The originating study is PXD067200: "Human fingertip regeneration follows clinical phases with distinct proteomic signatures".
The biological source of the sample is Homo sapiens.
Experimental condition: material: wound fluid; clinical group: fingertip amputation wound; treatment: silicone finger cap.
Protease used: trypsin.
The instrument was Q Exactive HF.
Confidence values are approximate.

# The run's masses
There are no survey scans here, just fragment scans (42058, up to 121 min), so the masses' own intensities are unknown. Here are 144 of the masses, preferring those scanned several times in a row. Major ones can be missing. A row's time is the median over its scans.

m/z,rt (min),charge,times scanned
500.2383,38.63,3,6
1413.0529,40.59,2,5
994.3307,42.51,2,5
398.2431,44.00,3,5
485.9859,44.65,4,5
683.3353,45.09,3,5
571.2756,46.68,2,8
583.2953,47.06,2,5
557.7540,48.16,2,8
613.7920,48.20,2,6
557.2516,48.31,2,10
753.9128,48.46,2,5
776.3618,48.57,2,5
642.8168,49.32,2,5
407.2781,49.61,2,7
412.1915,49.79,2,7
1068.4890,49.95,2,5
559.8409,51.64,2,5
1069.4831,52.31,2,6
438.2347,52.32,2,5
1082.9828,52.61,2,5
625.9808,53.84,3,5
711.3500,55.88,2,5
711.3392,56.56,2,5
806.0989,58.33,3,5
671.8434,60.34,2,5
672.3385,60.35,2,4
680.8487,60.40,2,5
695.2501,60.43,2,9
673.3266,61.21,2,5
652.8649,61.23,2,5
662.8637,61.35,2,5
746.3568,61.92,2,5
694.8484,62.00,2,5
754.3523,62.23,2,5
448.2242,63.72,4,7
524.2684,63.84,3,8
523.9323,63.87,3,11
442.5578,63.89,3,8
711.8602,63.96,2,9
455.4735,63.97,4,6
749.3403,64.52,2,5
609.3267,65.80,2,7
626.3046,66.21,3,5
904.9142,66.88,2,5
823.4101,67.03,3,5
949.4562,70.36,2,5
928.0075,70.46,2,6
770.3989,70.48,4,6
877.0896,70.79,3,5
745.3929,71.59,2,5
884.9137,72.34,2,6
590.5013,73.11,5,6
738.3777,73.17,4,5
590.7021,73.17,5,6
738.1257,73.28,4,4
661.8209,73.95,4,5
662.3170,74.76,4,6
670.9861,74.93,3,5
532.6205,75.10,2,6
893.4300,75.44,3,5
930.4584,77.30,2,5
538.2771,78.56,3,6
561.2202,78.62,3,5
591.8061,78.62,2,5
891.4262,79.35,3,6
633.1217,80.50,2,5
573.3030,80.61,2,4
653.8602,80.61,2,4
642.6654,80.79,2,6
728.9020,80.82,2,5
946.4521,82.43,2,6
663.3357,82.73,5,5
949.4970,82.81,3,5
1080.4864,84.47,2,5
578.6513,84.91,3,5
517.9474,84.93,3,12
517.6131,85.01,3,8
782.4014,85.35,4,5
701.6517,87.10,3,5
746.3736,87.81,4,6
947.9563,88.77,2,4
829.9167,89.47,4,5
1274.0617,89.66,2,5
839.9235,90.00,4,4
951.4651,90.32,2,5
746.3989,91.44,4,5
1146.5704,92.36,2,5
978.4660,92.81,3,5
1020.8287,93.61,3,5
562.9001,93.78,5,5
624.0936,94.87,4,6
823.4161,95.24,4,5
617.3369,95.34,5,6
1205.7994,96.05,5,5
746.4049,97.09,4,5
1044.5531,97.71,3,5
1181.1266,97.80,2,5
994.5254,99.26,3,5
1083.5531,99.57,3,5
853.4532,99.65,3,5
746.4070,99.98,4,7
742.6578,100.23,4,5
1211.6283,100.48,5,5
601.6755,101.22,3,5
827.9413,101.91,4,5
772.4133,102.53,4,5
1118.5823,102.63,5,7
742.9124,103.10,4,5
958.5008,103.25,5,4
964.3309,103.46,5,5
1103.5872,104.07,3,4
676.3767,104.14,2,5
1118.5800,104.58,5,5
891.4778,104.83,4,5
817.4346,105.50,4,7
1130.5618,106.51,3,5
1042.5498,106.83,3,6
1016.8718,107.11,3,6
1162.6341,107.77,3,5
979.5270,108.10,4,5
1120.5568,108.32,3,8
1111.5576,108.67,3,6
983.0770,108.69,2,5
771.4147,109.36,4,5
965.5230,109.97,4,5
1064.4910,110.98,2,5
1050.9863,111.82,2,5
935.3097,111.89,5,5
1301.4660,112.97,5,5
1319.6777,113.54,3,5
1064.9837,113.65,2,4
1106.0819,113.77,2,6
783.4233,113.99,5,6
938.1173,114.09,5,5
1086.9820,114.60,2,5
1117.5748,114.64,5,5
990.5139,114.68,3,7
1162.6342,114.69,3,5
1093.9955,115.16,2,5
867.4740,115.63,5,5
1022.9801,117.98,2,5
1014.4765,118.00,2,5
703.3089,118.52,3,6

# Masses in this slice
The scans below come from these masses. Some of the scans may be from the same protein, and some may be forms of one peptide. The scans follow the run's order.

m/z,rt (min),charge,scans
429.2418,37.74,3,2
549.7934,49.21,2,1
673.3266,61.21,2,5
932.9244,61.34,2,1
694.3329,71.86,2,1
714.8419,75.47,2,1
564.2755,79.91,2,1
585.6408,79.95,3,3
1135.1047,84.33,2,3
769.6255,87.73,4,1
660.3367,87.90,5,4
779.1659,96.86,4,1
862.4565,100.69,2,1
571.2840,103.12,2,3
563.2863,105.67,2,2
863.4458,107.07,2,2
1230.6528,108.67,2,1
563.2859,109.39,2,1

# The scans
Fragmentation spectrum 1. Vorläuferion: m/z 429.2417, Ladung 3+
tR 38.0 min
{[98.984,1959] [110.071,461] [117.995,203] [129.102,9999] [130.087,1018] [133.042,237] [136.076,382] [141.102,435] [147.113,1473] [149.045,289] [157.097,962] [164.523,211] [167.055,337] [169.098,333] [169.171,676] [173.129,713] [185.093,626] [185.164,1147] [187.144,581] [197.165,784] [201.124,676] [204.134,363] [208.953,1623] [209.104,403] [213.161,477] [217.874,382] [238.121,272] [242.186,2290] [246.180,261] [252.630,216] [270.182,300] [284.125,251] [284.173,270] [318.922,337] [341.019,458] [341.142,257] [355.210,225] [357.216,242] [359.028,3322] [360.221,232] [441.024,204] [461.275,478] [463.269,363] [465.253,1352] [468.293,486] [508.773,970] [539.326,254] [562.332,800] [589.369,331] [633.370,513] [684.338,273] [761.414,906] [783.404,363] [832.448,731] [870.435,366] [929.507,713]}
Annotated peaks:
m/z 147.113: y1
m/z 284.173: y2
m/z 929.507: y9
m/z 465.253: y9++
m/z 508.773: y10++
m/z 270.182: b2
m/z 357.216: b3
m/z 130.087: y1-NH3
m/z 129.102: a1
m/z 242.186: a2
m/z 173.129: int(LS-CO)
m/z 201.124: int(LS)
m/z 110.071: imm. H
ID: K[Formyl]LSSSSSALLHK, 25%; [Formyl]-KLSSSSSALLHK, 5%
Protein: 1-phosphatidylinositol 4,5-bisphosphate phosphodiesterase eta-1 (PLCH1, Q4KWH8), if the peptide is right

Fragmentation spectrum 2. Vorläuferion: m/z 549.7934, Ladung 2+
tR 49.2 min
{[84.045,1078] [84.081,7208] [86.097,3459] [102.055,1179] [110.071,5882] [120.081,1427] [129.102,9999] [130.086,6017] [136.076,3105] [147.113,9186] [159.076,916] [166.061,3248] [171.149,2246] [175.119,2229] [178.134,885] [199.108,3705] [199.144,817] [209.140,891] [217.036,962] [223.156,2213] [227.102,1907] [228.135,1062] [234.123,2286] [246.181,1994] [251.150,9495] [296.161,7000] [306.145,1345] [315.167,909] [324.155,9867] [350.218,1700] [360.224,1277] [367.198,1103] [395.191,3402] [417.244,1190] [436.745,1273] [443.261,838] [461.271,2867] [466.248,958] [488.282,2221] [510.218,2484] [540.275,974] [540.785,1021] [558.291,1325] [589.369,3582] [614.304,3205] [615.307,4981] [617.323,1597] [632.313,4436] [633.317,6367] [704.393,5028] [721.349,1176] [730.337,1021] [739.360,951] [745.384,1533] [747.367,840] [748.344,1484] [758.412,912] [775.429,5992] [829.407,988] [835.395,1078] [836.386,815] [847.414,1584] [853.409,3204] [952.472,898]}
Annotated peaks:
m/z 147.113: y1
m/z 246.181: y2
m/z 360.224: y3
m/z 417.244: y4
m/z 488.282: y5
m/z 617.323: y6
m/z 739.360: b8
m/z 853.409: b9
m/z 952.472: b10
m/z 130.086: y1-NH3
m/z 721.349: b8-H2O
m/z 835.395: b9-H2O
m/z 836.386: b9-NH3
m/z 129.102: a2
m/z 540.785: p-H2O++
m/z 84.045: imm. E-H2O
m/z 84.081: imm. K-NH3
m/z 86.097: imm. L/I
m/z 102.055: imm. E
ID: GVPLS[Formyl]EAGNVK, 55%; [Formyl]-GVPLSEAGNVK, 30%
Protein: WASP homolog-associated protein with actin, membranes and microtubules (WHAMM, Q8TF30)

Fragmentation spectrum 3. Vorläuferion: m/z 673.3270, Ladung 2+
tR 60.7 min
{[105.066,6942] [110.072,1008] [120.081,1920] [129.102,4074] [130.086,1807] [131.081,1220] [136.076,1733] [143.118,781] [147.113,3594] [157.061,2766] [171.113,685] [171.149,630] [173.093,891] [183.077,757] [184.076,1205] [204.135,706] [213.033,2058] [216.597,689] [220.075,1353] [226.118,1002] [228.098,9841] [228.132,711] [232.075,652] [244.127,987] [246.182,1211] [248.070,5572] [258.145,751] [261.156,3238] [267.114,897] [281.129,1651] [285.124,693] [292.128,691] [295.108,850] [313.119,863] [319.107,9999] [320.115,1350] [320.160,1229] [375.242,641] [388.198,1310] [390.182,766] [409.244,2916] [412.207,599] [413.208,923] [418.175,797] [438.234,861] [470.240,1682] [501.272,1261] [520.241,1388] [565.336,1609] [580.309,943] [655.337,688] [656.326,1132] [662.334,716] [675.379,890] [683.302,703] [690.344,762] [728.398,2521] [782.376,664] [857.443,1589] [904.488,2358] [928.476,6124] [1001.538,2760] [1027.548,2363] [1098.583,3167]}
Annotated peaks:
m/z 147.113: y1
m/z 246.182: y2
m/z 409.244: y3
m/z 565.336: y5
m/z 728.398: y6
m/z 857.443: y7
m/z 928.476: y8
m/z 1027.548: y9
m/z 1098.583: y10
m/z 248.070: b2
m/z 319.107: b3
m/z 418.175: b4
m/z 129.102: y1-H2O
m/z 130.086: y1-NH3
m/z 220.075: a2
m/z 390.182: a4
m/z 320.160: int(YGV)
m/z 136.076: imm. Y
ID: SC[Carbamidomethyl]AVAEYGVYVK, 99%
Protein: Haptoglobin (HP, P00738) (or a close relative)

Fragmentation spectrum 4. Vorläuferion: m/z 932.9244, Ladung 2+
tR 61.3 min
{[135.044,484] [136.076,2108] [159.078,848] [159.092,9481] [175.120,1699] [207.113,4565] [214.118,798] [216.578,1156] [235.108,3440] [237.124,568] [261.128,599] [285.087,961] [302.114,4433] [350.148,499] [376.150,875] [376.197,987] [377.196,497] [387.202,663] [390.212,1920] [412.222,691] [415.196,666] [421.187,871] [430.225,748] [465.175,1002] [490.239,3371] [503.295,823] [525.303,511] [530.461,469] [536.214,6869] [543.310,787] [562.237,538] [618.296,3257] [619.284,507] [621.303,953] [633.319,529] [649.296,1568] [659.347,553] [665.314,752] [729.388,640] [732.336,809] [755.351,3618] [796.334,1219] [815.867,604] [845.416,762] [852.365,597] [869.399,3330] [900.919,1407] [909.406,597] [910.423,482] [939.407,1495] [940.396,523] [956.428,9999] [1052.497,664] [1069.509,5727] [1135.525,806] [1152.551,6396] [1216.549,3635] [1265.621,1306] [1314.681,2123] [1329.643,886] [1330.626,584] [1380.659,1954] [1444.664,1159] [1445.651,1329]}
Annotated peaks:
m/z 175.120: y1
m/z 376.197: y3
m/z 490.239: y4
m/z 618.296: y5
m/z 755.351: y6
m/z 869.399: y7
m/z 956.428: y8
m/z 1069.509: y9
m/z 1216.549: y10
m/z 1329.643: y11
m/z 665.314: y11++
m/z 1444.664: y12
m/z 815.867: y13++
m/z 235.108: b2
m/z 421.187: b3
m/z 536.214: b4
m/z 649.296: b5
m/z 796.334: b6
m/z 909.406: b7
m/z 852.365: y7-NH3
m/z 939.407: y8-NH3
m/z 1052.497: y9-NH3
m/z 1152.551: y10-CH4SO
m/z 633.319: y11-CH4SO++
m/z 1380.659: y12-CH4SO
m/z 732.336: b6-CH4SO
m/z 845.416: b7-CH4SO
m/z 207.113: a2
m/z 621.303: a5
m/z 900.919: p-CH4SO++
m/z 261.128: int(IM[Oxidation])
m/z 302.114: int(WD)
m/z 350.148: int(YW)
m/z 415.196: int(WDI)
m/z 465.175: int(YWD)
m/z 562.237: int(WDIM[Oxidation])
m/z 136.076: imm. Y
m/z 159.092: imm. W
ID: AYWDIM[Oxidation]ISNHQNSNR, 99%
Protein: Serum amyloid A-4 protein (SAA4, P35542)

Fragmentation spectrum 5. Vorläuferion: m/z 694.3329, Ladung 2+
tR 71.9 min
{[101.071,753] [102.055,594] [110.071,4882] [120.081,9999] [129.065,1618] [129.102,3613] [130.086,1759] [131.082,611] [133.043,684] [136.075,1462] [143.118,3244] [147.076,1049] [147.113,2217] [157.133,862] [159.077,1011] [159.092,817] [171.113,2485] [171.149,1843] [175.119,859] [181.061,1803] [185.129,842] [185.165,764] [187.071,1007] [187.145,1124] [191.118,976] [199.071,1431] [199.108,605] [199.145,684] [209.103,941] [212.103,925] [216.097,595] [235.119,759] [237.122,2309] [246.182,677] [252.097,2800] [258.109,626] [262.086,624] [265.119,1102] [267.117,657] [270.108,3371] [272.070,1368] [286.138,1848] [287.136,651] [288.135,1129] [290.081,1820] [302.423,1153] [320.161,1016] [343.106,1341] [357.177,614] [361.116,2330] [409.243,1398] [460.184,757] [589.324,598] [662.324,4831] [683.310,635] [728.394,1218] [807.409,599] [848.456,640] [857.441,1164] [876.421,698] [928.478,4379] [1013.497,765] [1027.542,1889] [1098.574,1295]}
Relative to scan 3, the neutral mass is about 42.01 Da heavier. The peaks in common include that scan's y1, y2, y3, y6, y7, y8, y9 and y10. Moved by the same mass: that scan's b2 to 290.081, b3 to 361.116, b4 to 460.184.
Annotated peaks:
m/z 147.113: y1
m/z 246.182: y2
m/z 409.243: y3
m/z 728.394: y6
m/z 857.441: y7
m/z 928.478: y8
m/z 1027.542: y9
m/z 1098.574: y10
m/z 290.081: b2
m/z 361.116: b3
m/z 460.184: b4
m/z 129.102: y1-H2O
m/z 130.086: y1-NH3
m/z 272.070: b2-H2O
m/z 343.106: b3-H2O
m/z 102.055: a1
m/z 262.086: a2
m/z 320.161: int(YGV)
m/z 133.043: imm. C(cam)
m/z 136.075: imm. Y
ID: [Acetyl]-SC[Carbamidomethyl]AVAEYGVYVK, 85%
Protein: Haptoglobin (HP, P00738) (or a close relative)

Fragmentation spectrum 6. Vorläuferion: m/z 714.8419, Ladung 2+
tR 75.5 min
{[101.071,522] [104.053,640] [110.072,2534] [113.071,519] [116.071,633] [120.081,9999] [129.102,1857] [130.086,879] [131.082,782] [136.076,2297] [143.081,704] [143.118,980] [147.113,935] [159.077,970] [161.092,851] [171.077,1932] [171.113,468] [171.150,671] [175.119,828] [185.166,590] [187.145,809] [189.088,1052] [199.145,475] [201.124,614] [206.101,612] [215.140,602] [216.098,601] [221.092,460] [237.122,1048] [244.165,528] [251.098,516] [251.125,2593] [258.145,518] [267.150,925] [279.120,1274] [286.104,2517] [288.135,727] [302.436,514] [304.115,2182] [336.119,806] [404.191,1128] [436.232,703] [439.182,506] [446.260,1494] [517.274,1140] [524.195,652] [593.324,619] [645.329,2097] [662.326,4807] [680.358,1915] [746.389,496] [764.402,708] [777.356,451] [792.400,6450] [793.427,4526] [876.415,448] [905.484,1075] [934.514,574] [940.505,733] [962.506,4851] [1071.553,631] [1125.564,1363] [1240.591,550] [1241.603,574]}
Annotated peaks:
m/z 175.119: y1
m/z 404.191: y3
m/z 517.274: y4
m/z 645.329: y5
m/z 792.400: y6
m/z 905.484: y7
m/z 962.506: y8
m/z 1125.564: y9
m/z 1240.591: y10
m/z 189.088: b2
m/z 304.115: b3
m/z 524.195: b5
m/z 662.326: y11-H2O++
m/z 171.077: b2-H2O
m/z 286.104: b3-H2O
m/z 161.092: a2
m/z 143.118: int(GI-CO)
m/z 171.113: int(GI)
m/z 221.092: int(YG)
m/z 336.119: int(DYG)
m/z 101.071: imm. Q
m/z 120.081: imm. F
m/z 136.076: imm. Y
m/z 1241.603: y10 iso1
ID: STDYGIFQINS[Formyl]R, 85%
Protein: Lysozyme C (LYZ, P61626)

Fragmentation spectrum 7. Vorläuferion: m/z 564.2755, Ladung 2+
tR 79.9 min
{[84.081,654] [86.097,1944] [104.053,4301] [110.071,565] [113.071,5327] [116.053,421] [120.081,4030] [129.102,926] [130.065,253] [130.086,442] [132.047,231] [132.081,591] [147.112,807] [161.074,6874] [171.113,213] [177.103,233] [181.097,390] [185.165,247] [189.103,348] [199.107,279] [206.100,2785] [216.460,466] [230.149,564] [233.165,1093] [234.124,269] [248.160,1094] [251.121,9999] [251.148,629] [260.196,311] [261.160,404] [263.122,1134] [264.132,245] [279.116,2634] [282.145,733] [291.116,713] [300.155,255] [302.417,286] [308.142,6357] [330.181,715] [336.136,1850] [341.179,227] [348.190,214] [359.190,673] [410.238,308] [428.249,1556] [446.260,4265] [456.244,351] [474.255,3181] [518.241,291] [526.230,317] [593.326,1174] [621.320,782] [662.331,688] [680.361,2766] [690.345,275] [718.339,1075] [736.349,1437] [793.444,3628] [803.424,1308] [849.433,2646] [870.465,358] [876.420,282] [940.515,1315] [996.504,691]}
Annotated peaks: no assignments
ID: unassigned

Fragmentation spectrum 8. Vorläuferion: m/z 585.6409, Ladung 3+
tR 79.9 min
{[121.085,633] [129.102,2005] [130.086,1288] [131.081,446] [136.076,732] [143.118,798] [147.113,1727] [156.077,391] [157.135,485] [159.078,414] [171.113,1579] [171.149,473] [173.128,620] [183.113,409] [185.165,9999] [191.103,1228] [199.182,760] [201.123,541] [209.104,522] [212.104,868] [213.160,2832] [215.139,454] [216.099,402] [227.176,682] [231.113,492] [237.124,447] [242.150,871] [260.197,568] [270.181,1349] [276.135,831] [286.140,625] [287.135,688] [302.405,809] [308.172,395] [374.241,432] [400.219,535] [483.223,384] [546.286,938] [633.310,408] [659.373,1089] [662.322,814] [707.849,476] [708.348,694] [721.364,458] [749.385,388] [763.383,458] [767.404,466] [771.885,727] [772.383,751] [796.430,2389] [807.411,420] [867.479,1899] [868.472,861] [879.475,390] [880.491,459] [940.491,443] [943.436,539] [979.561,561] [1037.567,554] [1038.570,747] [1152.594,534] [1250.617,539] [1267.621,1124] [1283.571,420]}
Annotated peaks:
m/z 147.113: y1
m/z 260.197: y2
m/z 707.849: y12++
m/z 771.885: y14++
m/z 213.160: b2
m/z 270.181: b3
m/z 129.102: y1-H2O
m/z 130.086: y1-NH3
m/z 185.165: a2
m/z 242.150: int(IGA)
m/z 286.140: int(GEV)
m/z 136.076: imm. Y
m/z 708.348: y12++ iso1
m/z 772.383: y14++ iso1
ID: VIGAGEFGEVYK[Carbamidomethyl]GMLK, 30%; VIGAGEFGEVYKGM[Carbamidomethyl]LK, 10%
Protein: Ephrin type-A receptor 2 (EPHA2, P29317), if the peptide is right

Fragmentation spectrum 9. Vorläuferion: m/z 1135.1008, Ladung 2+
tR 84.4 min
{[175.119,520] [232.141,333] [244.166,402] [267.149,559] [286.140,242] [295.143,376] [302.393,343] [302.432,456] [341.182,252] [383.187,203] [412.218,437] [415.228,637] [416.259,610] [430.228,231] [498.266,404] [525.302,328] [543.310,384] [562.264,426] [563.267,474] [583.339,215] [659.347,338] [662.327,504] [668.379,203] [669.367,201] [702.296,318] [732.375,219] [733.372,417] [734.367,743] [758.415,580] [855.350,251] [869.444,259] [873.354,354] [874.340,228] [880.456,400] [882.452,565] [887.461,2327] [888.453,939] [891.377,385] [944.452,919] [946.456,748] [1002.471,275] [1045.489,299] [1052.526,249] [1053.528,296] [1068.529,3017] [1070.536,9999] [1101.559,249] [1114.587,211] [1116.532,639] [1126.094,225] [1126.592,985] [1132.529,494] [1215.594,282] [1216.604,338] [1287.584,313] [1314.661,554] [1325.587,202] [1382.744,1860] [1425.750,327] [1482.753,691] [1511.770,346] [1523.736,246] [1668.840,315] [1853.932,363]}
Annotated peaks: no assignments
ID: no peptide assigned

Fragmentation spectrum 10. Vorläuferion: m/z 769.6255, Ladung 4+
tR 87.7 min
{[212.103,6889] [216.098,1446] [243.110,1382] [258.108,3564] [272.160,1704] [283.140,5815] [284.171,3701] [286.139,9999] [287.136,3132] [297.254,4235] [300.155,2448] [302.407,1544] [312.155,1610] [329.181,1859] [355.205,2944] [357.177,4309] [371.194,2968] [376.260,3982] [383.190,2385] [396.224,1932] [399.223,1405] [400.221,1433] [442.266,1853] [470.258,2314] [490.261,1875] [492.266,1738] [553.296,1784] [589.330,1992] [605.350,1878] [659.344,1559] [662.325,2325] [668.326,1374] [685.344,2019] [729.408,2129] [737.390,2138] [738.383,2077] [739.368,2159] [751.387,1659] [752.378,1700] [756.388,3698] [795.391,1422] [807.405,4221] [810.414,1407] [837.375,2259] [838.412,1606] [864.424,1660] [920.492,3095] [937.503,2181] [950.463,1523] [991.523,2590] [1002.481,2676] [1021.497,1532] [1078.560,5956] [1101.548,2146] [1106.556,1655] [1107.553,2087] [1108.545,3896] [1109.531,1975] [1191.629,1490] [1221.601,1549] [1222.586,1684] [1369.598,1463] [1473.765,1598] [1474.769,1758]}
Annotated peaks: no assignments
ID: unidentified

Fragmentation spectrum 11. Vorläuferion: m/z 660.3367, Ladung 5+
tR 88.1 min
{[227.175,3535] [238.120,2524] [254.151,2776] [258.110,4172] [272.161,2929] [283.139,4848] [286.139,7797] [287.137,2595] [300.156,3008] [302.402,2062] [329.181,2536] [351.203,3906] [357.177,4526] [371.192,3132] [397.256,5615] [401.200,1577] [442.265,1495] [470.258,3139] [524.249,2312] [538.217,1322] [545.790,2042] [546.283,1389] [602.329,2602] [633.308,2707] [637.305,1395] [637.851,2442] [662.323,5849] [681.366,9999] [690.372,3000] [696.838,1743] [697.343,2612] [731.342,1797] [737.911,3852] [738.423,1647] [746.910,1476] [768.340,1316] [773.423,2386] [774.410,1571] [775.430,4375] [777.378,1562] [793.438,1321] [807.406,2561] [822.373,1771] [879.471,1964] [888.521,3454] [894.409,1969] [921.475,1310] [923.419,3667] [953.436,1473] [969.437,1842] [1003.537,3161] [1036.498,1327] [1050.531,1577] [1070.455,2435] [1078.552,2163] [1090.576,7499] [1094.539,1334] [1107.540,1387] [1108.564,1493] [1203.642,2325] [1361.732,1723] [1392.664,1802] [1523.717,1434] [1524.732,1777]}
Annotated peaks: no assignments
ID: not identified

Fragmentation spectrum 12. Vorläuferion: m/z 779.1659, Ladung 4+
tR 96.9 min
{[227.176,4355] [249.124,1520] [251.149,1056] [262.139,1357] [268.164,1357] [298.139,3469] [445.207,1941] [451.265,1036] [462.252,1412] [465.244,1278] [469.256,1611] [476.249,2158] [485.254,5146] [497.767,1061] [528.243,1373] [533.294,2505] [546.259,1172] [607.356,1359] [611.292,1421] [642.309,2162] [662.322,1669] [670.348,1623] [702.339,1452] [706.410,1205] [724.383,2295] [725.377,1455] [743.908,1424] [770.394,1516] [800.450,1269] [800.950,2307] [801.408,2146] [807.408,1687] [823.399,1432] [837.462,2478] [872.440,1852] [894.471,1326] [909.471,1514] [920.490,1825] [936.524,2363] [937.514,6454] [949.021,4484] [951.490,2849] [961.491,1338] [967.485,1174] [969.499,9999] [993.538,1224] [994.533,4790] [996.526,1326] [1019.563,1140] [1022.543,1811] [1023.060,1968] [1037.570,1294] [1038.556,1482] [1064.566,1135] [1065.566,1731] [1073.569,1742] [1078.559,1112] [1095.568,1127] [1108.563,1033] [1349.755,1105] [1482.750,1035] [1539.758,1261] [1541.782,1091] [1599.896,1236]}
Annotated peaks: no assignments
ID: unidentified

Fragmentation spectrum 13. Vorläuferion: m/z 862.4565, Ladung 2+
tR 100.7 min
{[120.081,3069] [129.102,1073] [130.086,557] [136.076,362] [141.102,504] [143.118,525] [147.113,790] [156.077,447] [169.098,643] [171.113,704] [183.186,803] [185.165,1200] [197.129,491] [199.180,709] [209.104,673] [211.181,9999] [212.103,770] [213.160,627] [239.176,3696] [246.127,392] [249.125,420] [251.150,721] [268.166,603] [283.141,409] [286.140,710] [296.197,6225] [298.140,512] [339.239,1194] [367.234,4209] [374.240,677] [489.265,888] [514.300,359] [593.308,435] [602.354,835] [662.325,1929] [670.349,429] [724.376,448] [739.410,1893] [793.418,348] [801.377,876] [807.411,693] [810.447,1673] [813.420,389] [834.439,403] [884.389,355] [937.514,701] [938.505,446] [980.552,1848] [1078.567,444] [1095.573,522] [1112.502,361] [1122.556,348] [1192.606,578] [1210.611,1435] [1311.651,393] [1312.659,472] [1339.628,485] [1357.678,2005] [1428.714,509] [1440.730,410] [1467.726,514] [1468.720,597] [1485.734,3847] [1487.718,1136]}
Annotated peaks:
m/z 147.113: y1
m/z 739.410: y6
m/z 1357.678: y12
m/z 1428.714: y13
m/z 1485.734: y14
m/z 239.176: b2
m/z 296.197: b3
m/z 367.234: b4
m/z 129.102: y1-H2O
m/z 130.086: y1-NH3
m/z 1467.726: y14-H2O
m/z 1468.720: y14-NH3
m/z 211.181: a2
m/z 339.239: a4
m/z 143.118: int(IG-CO)
m/z 171.113: int(IG)
m/z 286.140: int(GEV)
m/z 120.081: imm. F
m/z 136.076: imm. Y
ID: [Delta:H(2)C(2)]-VIGAGEFGEVYKGMLK, 35%
Protein: Ephrin type-A receptor 2 (EPHA2, P29317), if the peptide is right

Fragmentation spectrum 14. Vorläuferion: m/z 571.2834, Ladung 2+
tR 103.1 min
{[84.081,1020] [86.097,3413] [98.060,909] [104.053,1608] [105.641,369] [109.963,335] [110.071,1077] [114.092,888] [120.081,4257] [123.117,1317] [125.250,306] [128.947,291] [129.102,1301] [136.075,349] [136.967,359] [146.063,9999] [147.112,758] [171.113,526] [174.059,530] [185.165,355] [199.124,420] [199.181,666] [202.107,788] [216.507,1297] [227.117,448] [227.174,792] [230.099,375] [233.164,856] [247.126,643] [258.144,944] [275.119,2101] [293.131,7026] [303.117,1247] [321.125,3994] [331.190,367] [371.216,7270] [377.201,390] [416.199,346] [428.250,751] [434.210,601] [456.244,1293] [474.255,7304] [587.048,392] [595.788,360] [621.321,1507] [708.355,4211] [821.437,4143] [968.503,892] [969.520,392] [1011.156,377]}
Annotated peaks: no assignments
ID: unknown

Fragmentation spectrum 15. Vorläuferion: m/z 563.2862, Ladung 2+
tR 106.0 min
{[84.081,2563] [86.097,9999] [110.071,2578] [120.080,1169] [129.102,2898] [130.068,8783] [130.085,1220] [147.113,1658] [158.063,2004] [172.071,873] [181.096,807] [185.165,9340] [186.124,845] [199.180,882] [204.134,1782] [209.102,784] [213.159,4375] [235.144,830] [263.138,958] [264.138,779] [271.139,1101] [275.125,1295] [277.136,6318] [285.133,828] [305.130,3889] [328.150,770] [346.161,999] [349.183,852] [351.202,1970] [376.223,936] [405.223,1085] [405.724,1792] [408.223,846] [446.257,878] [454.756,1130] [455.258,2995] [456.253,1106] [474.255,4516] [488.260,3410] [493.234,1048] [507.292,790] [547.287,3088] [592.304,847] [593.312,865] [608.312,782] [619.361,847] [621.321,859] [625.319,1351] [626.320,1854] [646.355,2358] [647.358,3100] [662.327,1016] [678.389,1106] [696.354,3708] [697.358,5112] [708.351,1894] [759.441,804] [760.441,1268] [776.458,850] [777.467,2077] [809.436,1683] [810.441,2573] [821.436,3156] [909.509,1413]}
Annotated peaks: no assignments
ID: unidentified

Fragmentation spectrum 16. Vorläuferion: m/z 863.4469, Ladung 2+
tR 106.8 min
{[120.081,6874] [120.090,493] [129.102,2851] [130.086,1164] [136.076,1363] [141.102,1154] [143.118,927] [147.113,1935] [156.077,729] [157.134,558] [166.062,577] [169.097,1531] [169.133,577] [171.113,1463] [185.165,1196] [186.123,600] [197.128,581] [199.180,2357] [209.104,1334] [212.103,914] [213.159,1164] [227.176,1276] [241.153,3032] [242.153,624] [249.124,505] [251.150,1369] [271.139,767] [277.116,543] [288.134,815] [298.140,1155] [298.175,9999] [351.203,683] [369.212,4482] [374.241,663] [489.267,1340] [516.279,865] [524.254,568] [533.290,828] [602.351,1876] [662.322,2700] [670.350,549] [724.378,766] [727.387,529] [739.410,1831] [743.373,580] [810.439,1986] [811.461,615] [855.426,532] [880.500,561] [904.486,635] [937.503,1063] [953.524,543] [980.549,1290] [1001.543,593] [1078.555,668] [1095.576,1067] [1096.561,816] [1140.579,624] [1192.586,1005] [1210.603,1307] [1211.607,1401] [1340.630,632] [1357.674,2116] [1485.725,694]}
Annotated peaks:
m/z 147.113: y1
m/z 739.410: y6
m/z 1357.674: y12
m/z 1485.725: y14
m/z 743.373: y14++
m/z 241.153: b2
m/z 298.175: b3
m/z 369.212: b4
m/z 129.102: y1-H2O
m/z 130.086: y1-NH3
m/z 1340.630: y12-NH3
m/z 351.203: b4-H2O
m/z 213.159: a2
m/z 143.118: int(IG-CO)
m/z 171.113: int(IG)
m/z 186.123: int(KG)
m/z 249.124: int(EF-CO)
m/z 277.116: int(EF)
m/z 120.081: imm. F
m/z 136.076: imm. Y
ID: [Formyl]-VIGAGEFGEVYKGMLK, 40%
Protein: Ephrin type-A receptor 2 (EPHA2, P29317), if the peptide is right

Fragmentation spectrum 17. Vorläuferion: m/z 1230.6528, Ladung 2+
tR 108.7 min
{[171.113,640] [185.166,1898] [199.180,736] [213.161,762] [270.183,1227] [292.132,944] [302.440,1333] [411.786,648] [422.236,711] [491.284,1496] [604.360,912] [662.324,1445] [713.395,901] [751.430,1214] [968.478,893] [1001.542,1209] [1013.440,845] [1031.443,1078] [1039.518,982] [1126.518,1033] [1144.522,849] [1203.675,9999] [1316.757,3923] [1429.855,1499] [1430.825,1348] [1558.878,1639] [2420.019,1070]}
Annotated peaks:
m/z 491.284: y5
m/z 604.360: y6
m/z 751.430: y7
m/z 1203.675: y12
m/z 1316.757: y13
m/z 1429.855: y14
m/z 1558.878: y15
m/z 171.113: b2
m/z 1031.443: b10
m/z 1144.522: b11
m/z 1013.440: b10-H2O
m/z 1126.518: b11-H2O
ID: GIETGSEDLEILPNGLAFISSGLK, 90%
Protein: Serum paraoxonase/arylesterase 1 (PON1, P27169)

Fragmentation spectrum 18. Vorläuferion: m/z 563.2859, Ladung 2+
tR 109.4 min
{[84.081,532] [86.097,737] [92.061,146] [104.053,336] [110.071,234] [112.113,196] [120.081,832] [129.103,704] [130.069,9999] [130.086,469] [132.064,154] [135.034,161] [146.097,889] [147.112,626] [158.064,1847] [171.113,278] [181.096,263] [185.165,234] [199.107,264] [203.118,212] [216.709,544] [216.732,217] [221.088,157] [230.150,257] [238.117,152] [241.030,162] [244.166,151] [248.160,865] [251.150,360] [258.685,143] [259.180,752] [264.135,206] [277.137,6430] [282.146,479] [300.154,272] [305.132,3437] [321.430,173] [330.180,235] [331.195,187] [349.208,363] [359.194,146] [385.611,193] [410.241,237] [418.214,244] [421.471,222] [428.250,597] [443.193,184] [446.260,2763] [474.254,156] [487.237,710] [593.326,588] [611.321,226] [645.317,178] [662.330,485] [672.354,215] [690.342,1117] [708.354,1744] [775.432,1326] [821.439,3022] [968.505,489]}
Annotated peaks: no assignments
ID: no reliable match

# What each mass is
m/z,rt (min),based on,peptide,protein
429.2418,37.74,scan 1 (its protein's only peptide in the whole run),K[Formyl]LSSSSSALLHK (only a guess),"PLCH1, if the peptide is right (rests on one peptide)"
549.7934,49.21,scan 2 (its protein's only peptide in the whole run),GVPLS[Formyl]EAGNVK (site uncertain),WHAMM (rests on one peptide)
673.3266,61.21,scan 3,SC[Carbamidomethyl]AVAEYGVYVK,HP (or a close relative)
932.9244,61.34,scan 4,AYWDIM[Oxidation]ISNHQNSNR,SAA4
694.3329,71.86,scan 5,[Acetyl]-SC[Carbamidomethyl]AVAEYGVYVK,HP (or a close relative)
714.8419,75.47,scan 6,STDYGIFQINS[Formyl]R,LYZ
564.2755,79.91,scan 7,unknown,-
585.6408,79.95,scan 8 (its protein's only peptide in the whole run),VIGAGEFGEVYK[Carbamidomethyl]GMLK (only a guess),"EPHA2, if the peptide is right (rests on one peptide)"
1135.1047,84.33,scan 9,unknown,-
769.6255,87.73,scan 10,unknown,-
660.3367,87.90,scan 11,unknown,-
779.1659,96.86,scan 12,unknown,-
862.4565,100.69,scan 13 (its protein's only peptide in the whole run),[Delta:H(2)C(2)]-VIGAGEFGEVYKGMLK (only a guess),"EPHA2, if the peptide is right (rests on one peptide)"
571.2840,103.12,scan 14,unknown,-
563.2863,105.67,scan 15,unknown,-
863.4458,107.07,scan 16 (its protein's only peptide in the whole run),[Formyl]-VIGAGEFGEVYKGMLK (only a guess),"EPHA2, if the peptide is right (rests on one peptide)"
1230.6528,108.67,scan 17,GIETGSEDLEILPNGLAFISSGLK,PON1
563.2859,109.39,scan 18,unknown,-